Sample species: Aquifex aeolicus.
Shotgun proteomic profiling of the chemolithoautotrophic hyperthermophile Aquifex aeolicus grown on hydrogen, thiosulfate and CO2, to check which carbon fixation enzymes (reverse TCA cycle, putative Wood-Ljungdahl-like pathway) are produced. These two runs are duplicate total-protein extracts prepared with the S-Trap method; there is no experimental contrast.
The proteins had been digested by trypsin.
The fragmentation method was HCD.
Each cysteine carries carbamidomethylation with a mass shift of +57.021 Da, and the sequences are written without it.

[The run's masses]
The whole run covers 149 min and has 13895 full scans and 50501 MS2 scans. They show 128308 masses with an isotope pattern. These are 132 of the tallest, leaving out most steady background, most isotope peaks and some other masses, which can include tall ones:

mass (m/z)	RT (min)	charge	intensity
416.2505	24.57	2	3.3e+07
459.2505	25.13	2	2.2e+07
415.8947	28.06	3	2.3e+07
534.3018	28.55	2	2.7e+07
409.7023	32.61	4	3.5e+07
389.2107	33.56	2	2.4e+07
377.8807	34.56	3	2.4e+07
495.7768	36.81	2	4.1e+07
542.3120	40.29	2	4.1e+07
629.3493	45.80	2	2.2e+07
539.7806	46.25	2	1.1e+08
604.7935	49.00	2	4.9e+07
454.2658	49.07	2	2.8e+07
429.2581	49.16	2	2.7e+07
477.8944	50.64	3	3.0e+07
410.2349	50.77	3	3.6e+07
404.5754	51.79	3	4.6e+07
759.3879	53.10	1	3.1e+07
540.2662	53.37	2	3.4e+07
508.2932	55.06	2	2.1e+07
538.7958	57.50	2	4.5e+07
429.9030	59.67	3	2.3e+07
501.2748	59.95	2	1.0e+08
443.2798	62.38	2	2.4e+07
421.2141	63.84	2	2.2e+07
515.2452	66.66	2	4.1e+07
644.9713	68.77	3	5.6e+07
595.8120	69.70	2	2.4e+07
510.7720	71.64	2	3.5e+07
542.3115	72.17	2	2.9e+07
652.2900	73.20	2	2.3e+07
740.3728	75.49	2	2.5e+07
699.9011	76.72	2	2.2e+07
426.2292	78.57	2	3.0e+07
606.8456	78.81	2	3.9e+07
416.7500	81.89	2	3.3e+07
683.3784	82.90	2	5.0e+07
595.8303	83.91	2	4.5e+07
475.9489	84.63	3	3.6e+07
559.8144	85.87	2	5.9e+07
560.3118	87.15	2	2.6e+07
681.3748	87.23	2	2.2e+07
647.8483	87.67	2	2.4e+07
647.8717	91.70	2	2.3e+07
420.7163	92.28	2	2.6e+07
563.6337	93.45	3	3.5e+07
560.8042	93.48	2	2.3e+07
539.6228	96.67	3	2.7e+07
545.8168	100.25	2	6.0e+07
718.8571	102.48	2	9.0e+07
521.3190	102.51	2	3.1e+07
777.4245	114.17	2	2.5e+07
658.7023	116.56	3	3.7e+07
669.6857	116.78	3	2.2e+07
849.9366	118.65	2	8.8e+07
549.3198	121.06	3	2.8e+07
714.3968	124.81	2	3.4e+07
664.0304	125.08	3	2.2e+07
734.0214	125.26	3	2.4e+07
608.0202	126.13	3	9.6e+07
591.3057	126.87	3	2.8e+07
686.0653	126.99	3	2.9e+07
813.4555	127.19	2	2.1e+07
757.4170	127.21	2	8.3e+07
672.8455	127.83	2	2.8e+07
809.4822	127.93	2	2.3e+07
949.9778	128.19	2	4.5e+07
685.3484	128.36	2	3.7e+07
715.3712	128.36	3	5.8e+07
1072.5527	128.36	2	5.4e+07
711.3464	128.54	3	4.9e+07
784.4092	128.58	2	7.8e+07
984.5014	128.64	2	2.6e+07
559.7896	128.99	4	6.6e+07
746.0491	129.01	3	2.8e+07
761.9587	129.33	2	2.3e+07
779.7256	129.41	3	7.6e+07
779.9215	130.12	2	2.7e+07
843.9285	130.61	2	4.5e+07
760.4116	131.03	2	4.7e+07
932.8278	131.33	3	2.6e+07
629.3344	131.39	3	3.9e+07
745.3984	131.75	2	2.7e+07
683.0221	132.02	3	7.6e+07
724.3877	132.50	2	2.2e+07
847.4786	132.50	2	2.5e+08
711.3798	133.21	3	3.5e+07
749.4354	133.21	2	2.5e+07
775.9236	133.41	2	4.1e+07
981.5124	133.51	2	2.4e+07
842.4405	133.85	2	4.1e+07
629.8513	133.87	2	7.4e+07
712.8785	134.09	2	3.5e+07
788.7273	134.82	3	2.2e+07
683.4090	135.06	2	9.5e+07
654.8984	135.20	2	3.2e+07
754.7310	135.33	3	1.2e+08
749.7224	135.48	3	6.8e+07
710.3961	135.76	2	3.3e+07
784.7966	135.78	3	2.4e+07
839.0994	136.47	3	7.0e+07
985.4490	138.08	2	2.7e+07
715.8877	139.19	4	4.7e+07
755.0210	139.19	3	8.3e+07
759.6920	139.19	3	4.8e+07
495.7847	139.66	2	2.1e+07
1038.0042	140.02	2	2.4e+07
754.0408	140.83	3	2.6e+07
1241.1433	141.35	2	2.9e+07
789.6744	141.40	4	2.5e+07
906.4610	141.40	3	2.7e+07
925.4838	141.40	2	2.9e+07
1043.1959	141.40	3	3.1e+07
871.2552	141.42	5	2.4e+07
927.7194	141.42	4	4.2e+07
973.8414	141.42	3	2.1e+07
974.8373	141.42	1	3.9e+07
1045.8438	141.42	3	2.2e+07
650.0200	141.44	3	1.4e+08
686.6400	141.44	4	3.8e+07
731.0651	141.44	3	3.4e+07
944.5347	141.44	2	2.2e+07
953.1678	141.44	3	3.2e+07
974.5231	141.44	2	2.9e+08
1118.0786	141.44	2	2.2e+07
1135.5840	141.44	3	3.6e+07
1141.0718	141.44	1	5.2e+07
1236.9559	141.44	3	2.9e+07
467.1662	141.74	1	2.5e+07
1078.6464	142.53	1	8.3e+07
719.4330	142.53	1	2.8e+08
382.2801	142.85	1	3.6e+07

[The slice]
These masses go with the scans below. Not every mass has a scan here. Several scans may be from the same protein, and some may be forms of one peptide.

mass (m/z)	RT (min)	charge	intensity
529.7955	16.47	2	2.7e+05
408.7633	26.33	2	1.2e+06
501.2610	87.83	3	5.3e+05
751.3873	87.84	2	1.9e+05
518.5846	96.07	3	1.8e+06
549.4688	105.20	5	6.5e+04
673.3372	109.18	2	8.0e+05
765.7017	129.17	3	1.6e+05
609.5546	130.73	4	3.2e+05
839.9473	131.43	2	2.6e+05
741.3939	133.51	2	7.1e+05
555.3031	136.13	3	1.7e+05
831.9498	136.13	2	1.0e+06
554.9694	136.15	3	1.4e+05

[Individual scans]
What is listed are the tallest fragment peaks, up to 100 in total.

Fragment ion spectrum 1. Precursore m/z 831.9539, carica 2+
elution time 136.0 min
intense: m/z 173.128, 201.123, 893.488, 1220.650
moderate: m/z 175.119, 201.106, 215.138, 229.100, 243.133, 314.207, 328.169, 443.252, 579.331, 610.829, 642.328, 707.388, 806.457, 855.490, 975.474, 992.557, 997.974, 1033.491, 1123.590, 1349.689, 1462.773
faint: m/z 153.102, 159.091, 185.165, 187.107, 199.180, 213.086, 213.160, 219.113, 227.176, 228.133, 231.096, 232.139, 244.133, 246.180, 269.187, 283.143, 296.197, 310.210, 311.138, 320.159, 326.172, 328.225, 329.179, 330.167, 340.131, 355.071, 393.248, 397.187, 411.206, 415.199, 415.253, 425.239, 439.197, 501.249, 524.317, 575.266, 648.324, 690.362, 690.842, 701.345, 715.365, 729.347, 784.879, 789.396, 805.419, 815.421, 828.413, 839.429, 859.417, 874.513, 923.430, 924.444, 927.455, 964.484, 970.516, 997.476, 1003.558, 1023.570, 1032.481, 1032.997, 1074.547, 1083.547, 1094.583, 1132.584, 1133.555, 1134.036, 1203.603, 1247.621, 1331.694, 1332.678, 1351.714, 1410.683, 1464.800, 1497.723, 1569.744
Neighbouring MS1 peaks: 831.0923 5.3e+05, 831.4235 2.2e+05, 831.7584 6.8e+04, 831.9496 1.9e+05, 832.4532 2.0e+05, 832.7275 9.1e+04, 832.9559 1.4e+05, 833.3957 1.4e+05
Proposed peptides: {"TVIEPMVSVQWFVK": "99%"}
Protein: Valine--tRNA ligase (valS, O67411)
Matched peaks: imm(W) = 159.091 | a2 = 173.128 | int VI-CO = 185.165 | int VS = 187.107 | int PM-CO = 201.106 | b2 = 201.123 | int VI = 213.160 | int IE-CO = 215.138 | int VQ = 228.133 | int PM = 229.100 | int IE = 243.133 | y2 = 246.180 | b3-H2O = 296.197 | b3 = 314.207 | int PMV = 328.169 | y3 = 393.248 | int PMVS = 415.199 | a4 = 415.253 | b4-H2O = 425.239 | b4 = 443.252 | int SVQW = 501.249 | y4 = 579.331 | y10++ = 610.829 | int PMVSVQ = 642.328 | y5-NH3 = 690.362 | y5 = 707.388 | y6 = 806.457 | b8-H2O = 839.429 | y7 = 893.488 | y8 = 992.557 | y9 = 1123.590 | y10 = 1220.650 | y11-H2O = 1331.694 | y11-NH3 = 1332.678 | y11 = 1349.689 | y12 = 1462.773

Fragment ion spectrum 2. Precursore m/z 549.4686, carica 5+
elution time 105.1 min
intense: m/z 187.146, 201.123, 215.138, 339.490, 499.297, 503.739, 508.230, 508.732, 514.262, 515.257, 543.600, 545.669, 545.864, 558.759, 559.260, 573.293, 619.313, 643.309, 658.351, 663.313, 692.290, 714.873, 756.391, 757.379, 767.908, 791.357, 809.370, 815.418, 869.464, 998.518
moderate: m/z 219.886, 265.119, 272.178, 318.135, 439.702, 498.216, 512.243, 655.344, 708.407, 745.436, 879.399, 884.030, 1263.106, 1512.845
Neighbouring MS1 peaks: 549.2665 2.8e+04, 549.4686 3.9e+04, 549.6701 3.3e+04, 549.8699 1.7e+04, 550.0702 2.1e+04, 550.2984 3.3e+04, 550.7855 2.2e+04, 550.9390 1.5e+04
Proposed peptides: {"LREDELLEKEEEITHSVGHCYR via the M+1 peak": "99%"}
Protein: Valine--tRNA ligase (valS, O67411)
Matched peaks: y4++ = 318.135 | y7++ = 439.702 | y3 = 498.216 | y8++ = 508.230 | y8++ isotope = 508.732 | b4 = 514.262 | precursor-H2O^5 = 545.669 | precursor-NH3^5 = 545.864 | y9++ = 558.759 | y9++ isotope = 559.260 | b10-H2O++ = 619.313 | b5 = 643.309 | y5 = 692.290 | b6 = 756.391 | b12++ = 757.379 | y6 = 791.357 | b7 = 869.464 | b8 = 998.518

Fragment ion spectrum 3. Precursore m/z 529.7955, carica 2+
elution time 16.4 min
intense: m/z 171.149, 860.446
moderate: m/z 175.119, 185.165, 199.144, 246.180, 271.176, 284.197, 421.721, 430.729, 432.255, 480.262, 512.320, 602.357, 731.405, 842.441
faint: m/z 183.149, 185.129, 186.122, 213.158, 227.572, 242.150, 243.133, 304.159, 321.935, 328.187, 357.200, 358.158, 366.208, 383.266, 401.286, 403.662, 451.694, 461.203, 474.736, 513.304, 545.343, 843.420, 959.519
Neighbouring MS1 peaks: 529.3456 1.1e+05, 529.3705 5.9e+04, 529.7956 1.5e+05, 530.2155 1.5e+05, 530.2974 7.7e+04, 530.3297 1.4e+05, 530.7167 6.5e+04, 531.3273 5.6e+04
Proposed peptides: {"VVEEGIKER": "99%"}
Protein: Valine--tRNA ligase (valS, O67411)
Matched peaks: a2 = 171.149 | y1 = 175.119 | b2 = 199.144 | y2 = 304.159 | b3 = 328.187 | y6-H2O++ = 357.200 | y6++ = 366.208 | y7-H2O++ = 421.721 | y7++ = 430.729 | y3 = 432.255 | y8++ = 480.262 | y4 = 545.343 | y5 = 602.357 | y6 = 731.405 | y7-H2O = 842.441 | y7-NH3 = 843.420 | y7 = 860.446 | y8 = 959.519

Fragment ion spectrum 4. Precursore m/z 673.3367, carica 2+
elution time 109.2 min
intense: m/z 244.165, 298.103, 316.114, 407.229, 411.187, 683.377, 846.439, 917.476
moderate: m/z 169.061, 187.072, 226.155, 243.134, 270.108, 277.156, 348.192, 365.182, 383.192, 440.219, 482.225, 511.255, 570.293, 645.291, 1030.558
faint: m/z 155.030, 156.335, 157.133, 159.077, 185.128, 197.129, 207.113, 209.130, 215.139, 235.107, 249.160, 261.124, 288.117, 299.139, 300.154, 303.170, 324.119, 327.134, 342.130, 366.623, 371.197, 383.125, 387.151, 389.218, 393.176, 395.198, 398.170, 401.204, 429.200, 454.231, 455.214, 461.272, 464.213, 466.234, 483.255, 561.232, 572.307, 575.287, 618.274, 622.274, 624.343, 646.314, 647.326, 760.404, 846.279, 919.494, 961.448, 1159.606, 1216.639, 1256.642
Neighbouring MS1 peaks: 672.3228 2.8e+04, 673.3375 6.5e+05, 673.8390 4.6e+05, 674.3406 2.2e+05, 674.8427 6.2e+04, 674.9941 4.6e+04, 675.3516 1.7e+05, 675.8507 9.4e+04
Proposed peptides: {"EGELAYIYYPK": "99%"}
Protein: Valine--tRNA ligase (valS, O67411)
Matched peaks: int LA-CO = 157.133 | a2 = 159.077 | b2-H2O = 169.061 | int LA = 185.128 | b2 = 187.072 | int AY-CO = 207.113 | int EL-CO = 215.139 | y2-H2O = 226.155 | int AY = 235.107 | int EL = 243.134 | y2 = 244.165 | int YI-CO = 249.160 | int YP = 261.124 | int YI = 277.156 | a3 = 288.117 | b3-H2O = 298.103 | int YY-CO = 299.139 | int GEL = 300.154 | b3 = 316.114 | int YY = 327.134 | int LAY = 348.192 | y3-H2O = 389.218 | a4 = 401.204 | y3 = 407.229 | b4-H2O = 411.187 | b4 = 429.200 | int YIY = 440.219 | b5-H2O = 482.225 | int AYIY = 511.255 | y4 = 570.293 | b6-H2O = 645.291 | y5 = 683.377 | y6 = 846.439 | y7 = 917.476 | y8 = 1030.558 | y9 = 1159.606

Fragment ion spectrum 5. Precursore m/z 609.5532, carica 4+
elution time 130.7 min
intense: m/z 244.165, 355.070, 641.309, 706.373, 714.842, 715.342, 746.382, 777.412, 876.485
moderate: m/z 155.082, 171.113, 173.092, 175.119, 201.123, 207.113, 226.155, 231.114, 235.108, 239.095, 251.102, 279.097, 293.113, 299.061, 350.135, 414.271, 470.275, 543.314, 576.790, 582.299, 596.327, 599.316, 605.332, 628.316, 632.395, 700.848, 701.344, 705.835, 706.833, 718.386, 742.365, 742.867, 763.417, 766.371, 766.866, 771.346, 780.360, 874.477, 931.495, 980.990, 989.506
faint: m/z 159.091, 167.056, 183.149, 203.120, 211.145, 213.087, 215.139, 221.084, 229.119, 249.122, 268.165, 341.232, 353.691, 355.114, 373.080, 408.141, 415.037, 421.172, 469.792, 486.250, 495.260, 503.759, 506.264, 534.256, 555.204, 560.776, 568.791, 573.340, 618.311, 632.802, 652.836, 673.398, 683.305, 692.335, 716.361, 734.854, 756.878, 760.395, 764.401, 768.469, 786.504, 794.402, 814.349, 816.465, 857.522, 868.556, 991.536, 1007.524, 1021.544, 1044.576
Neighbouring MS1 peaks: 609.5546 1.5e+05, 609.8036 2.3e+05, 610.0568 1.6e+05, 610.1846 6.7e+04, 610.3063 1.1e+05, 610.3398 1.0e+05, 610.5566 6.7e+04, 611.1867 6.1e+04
Proposed peptides: {"RLAEEFKDYEFMVAYEGLPK": "99%"}
Protein: Valine--tRNA ligase (valS, O67411)
Matched peaks: int VA = 171.113 | int LP-CO = 183.149 | int AY-CO = 207.113 | int LP = 211.145 | y2-H2O = 226.155 | int AY = 235.108 | y2 = 244.165 | int DY-CO = 251.102 | int GLP = 268.165 | int DY = 279.097 | int YE = 293.113 | b3 = 341.232 | int YEG = 350.135 | y6++ = 353.691 | int DYE = 408.141 | y4 = 414.271 | int AYEG = 421.172 | b4 = 470.275 | b8-H2O++ = 486.250 | b8++ = 495.260 | int EEFK = 534.256 | y5 = 543.314 | int DYEF = 555.204 | y10-H2O++ = 568.791 | b9++ = 576.790 | b5 = 599.316 | b10-NH3++ = 632.802 | b10++ = 641.309 | b11-H2O++ = 705.835 | y6 = 706.373 | b11++ = 714.842 | y12-NH3++ = 715.342 | a6 = 718.386 | b6 = 746.382 | y7-NH3 = 760.395 | b12-H2O++ = 771.346 | y7 = 777.412 | b12++ = 780.360 | b7 = 874.477 | y8 = 876.485 | b8 = 989.506 | y9 = 1007.524

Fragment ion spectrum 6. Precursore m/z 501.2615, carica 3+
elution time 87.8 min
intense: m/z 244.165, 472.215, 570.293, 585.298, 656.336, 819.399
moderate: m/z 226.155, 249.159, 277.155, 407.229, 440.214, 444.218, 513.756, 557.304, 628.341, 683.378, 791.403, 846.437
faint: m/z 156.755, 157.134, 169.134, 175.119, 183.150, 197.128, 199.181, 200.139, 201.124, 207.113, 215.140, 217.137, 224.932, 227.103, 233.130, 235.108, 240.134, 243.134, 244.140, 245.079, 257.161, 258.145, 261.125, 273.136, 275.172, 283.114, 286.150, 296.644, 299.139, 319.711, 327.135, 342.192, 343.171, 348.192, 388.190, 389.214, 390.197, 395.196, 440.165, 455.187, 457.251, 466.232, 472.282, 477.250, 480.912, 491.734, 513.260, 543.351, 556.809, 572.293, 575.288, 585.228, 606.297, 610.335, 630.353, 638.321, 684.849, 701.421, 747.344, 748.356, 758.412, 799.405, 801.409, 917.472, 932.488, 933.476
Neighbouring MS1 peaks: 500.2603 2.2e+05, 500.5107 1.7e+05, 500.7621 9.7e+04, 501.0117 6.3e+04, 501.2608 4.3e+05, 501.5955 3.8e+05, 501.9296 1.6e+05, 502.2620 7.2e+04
Relative to scan 4, the neutral mass is about 156.10 Da heavier. Shared peaks include that scan's y2, y3, y4, y5, y6 and y7. Moved by the same mass: scan 4's b2 to 343.171 (b3 here), b3 to 472.215 (b4 here), b4 to 585.298 (b5 here).
Proposed peptides: {"REGELAYIYYPK": "99%"}
Protein: Valine--tRNA ligase (valS, O67411)
Matched peaks: int AY-CO = 207.113 | int EL-CO = 215.140 | y2-H2O = 226.155 | int YP-CO = 233.130 | int AY = 235.108 | int EL = 243.134 | y2 = 244.165 | int YI-CO = 249.159 | int YP = 261.125 | int YI = 277.155 | b2 = 286.150 | int YY-CO = 299.139 | int YY = 327.135 | y5++ = 342.192 | b3 = 343.171 | int LAY = 348.192 | y3-NH3 = 390.197 | y3 = 407.229 | a4 = 444.218 | b4-NH3 = 455.187 | b4 = 472.215 | a5 = 557.304 | y4 = 570.293 | b5 = 585.298 | a6 = 628.341 | b6-H2O = 638.321 | b6 = 656.336 | y5 = 683.378 | a7 = 791.403 | b7 = 819.399 | y6 = 846.437 | y7 = 917.472 | b8 = 932.488

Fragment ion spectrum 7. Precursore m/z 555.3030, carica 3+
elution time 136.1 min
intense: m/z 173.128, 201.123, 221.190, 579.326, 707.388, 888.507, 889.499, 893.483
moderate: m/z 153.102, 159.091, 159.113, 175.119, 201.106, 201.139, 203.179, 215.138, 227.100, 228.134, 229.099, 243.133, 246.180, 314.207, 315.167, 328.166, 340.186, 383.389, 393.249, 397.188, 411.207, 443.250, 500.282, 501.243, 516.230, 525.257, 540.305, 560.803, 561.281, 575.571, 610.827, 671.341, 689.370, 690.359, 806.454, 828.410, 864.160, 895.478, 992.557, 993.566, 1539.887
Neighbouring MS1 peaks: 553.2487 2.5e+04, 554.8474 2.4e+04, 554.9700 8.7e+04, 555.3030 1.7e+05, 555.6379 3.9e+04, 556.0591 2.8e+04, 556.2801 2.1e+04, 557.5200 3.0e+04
Proposed peptides: {"TVIEPMVSVQWFVK via the M+1 peak": "99%"}
Protein: Valine--tRNA ligase (valS, O67411)
Matched peaks: imm(W) = 159.091 | a2 = 173.128 | int PM-CO = 201.106 | b2 = 201.123 | int IE-CO = 215.138 | int EP = 227.100 | int VQ = 228.134 | int PM = 229.099 | int IE = 243.133 | y2 = 246.180 | b3 = 314.207 | int SVQ = 315.167 | int PMV = 328.166 | int IEP = 340.186 | y3 = 393.249 | b4 = 443.250 | int SVQW = 501.243 | b5 = 540.305 | int VQWF = 561.281 | y4 = 579.326 | y10++ = 610.827 | b6 = 671.341 | y5-NH3 = 690.359 | y5 = 707.388 | y6 = 806.454 | y7 = 893.483 | y8 = 992.557 | y8 isotope = 993.566

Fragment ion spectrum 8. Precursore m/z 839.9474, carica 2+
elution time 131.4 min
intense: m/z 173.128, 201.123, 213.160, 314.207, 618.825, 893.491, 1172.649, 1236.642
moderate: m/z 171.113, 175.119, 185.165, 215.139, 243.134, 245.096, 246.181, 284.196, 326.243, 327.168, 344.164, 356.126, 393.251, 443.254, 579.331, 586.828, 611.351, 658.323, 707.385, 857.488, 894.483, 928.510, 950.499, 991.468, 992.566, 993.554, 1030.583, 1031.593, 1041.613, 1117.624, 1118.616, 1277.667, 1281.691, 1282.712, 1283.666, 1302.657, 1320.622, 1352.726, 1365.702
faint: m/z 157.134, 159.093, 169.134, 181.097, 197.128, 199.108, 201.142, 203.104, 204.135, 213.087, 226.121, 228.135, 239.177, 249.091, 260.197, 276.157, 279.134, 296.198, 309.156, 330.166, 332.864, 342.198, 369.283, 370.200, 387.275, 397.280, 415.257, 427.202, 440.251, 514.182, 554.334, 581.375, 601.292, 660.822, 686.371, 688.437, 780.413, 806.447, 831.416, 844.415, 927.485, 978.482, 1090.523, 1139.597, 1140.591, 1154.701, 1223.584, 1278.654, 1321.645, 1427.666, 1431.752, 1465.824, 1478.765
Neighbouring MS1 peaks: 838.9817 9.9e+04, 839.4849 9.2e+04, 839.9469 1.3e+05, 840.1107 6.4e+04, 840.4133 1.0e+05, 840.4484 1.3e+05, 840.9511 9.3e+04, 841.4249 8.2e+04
Relative to scan 1, the neutral mass is about 15.99 Da heavier. Shared peaks include that scan's b4, y2, y3, y4, y5, y6, y7 and y8. Shifted by that mass, divided by the ion's charge: that scan's y9 to 1139.597, y10 to 1236.642, y10++ to 618.825, y11 to 1365.702, y12 to 1478.765.
Proposed peptides: {"TVIEPM[Oxidation]VSVQWFVK": "99%"}
Protein: Valine--tRNA ligase (valS, O67411)
Matched peaks: imm(W) = 159.093 | a2 = 173.128 | b2 = 201.123 | y2 = 246.181 | b3-H2O = 296.198 | b3 = 314.207 | int PM[Oxidation]V = 344.164 | y3 = 393.251 | a4 = 415.257 | b4 = 443.254 | y4 = 579.331 | y10-CH4SO++ = 586.828 | y10++ = 618.825 | int PM[Oxidation]VSVQ = 658.323 | y5 = 707.385 | y13-H2O++ = 780.413 | y6 = 806.447 | y7 = 893.491 | y8 = 992.566 | y9 = 1139.597 | y9 isotope = 1140.591 | y10-CH4SO = 1172.649 | y10 = 1236.642 | y11 = 1365.702 | y12 = 1478.765

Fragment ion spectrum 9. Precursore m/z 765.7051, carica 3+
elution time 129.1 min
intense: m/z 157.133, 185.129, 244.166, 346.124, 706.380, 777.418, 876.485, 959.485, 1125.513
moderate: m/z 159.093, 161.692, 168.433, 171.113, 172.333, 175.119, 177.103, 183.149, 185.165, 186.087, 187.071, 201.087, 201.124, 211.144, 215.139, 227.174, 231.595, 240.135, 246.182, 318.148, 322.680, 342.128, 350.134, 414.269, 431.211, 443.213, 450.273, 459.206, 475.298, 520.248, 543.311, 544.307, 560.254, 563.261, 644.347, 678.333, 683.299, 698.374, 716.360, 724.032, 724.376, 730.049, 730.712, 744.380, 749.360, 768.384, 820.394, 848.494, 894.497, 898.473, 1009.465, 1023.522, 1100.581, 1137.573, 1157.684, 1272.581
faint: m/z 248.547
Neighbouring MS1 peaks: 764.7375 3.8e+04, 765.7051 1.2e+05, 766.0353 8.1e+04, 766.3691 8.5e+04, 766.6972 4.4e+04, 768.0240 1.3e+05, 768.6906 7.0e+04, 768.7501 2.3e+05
Compared with scan 5, the neutral mass is about 140.09 Da lighter. Shared peaks include that scan's y2, y4, y5, y6, y7 and y8.
Proposed peptides: {"LAEEFKDYEFM[Oxidation]VAYEGLPK": "90%"}
Protein: Valine--tRNA ligase (valS, O67411)
Matched peaks: a2 = 157.133 | int VA = 171.113 | int LP-CO = 183.149 | b2 = 185.129 | int EG = 187.071 | int AE = 201.087 | int LP = 211.144 | y2 = 244.166 | int M[Oxidation]VA = 318.148 | int YEG = 350.134 | y4 = 414.269 | b4 = 443.213 | y5 = 543.311 | b9++ = 563.261 | y6 = 706.380 | y7 = 777.418 | y8 = 876.485 | y9 = 1023.522 | b9 = 1125.513 | b10 = 1272.581

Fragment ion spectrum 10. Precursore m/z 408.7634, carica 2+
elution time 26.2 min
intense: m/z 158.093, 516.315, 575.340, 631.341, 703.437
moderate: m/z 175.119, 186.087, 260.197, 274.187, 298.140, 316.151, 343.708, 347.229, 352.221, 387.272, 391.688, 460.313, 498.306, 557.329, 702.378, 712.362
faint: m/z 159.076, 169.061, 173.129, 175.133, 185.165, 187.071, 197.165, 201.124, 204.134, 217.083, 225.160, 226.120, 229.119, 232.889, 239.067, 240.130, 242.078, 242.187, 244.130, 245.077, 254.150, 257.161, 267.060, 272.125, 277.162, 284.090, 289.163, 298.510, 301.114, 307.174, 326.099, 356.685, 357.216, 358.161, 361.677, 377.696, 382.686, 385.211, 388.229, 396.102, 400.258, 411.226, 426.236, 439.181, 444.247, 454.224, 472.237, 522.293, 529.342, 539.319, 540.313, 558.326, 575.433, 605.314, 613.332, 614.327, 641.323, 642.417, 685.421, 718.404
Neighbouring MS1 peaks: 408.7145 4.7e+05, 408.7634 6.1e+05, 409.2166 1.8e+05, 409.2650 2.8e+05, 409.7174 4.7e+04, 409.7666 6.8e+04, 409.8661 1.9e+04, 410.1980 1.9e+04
Proposed peptides: {"IKDISIK": "50%", "LKDLSLK": "50%"}
Protein: Valine--tRNA ligase (valS, O67411)
Matched peaks (first sequence): int IS-CO = 173.129 | int IS = 201.124 | b2-NH3 = 225.160 | int DI = 229.119 | b2 = 242.187 | int KD = 244.130 | y2 = 260.197 | int DIS-H2O = 298.140 | int DIS = 316.151 | y6-NH3++ = 343.708 | y3 = 347.229 | y6++ = 352.221 | b3 = 357.216 | int KDIS = 444.247 | y4 = 460.313 | b5-H2O = 539.319 | b5 = 557.329 | y5 = 575.340 | y6-H2O = 685.421 | y6 = 703.437
Likely interfering peptide: NADELVR [z=2] - y1 = 175.119 | b2 = 186.087 | y2 = 274.187 | b3 = 301.114 | y3 = 387.272 | y4 = 516.315 | y5 = 631.341 | y6 = 702.378

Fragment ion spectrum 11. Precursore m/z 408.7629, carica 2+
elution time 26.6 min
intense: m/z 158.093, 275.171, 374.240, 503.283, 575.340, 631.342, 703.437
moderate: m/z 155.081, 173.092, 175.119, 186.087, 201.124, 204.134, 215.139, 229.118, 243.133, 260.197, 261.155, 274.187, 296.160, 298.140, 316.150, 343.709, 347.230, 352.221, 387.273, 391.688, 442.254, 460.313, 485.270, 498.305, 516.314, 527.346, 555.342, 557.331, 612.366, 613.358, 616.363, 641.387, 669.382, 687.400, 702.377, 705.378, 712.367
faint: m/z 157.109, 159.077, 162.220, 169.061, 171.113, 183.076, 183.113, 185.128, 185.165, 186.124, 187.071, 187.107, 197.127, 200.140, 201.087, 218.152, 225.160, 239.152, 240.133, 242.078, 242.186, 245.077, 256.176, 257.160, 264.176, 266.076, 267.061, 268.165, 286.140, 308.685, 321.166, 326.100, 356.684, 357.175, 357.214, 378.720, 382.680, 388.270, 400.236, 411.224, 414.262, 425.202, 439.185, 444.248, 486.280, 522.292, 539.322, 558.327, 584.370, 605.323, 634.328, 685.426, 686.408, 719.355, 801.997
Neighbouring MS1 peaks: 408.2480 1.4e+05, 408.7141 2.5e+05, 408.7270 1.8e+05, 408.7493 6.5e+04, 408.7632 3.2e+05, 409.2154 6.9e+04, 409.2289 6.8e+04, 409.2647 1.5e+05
Proposed peptides: {"IKDISIK": "45%", "LKDLSLK": "45%"}
Protein: Valine--tRNA ligase (valS, O67411)
Matched peaks (first sequence): b2-NH3 = 225.160 | b2 = 242.186 | y2 = 260.197 | int DIS-H2O = 298.140 | int DIS = 316.150 | y6-NH3++ = 343.709 | y3 = 347.230 | y6++ = 352.221 | b3 = 357.214 | int KDIS = 444.248 | y4 = 460.313 | b5-H2O = 539.322 | b5 = 557.331 | y5 = 575.340 | y6-H2O = 685.426 | y6-NH3 = 686.408 | y6 = 703.437
Likely interfering peptide: RVWIGGK [z=2] - y2 = 204.134 | b2 = 256.176 | y3 = 261.155 | y4 = 374.240 | b3 = 442.254 | b4 = 555.342 | b5 = 612.366 | b6 = 669.382

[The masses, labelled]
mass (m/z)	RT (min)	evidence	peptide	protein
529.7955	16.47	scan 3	VVEEGIKER	valS
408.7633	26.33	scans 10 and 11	IKDISIK (I or L uncertain)	valS
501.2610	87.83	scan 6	REGELAYIYYPK	valS
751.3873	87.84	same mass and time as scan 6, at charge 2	REGELAYIYYPK	valS
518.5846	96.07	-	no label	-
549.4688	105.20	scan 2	LREDELLEKEEEITHSVGHCYR via the M+1 peak	valS
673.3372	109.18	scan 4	EGELAYIYYPK	valS
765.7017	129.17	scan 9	LAEEFKDYEFM[Oxidation]VAYEGLPK	valS
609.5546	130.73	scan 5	RLAEEFKDYEFMVAYEGLPK	valS
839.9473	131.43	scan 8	TVIEPM[Oxidation]VSVQWFVK	valS
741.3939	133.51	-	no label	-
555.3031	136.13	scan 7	TVIEPMVSVQWFVK via the M+1 peak	valS
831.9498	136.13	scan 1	TVIEPMVSVQWFVK	valS
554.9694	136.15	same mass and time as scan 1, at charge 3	TVIEPMVSVQWFVK	valS

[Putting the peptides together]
- Scans 1, 2, 3, 4, 5, 6, 7, 8, 9, 10 and 11: 8 peptides of Valine--tRNA ligase (valS, O67411). These scans cover residues 341-362, 365-378, 384-399, 443-454 and 465-484 of its 1165 residues.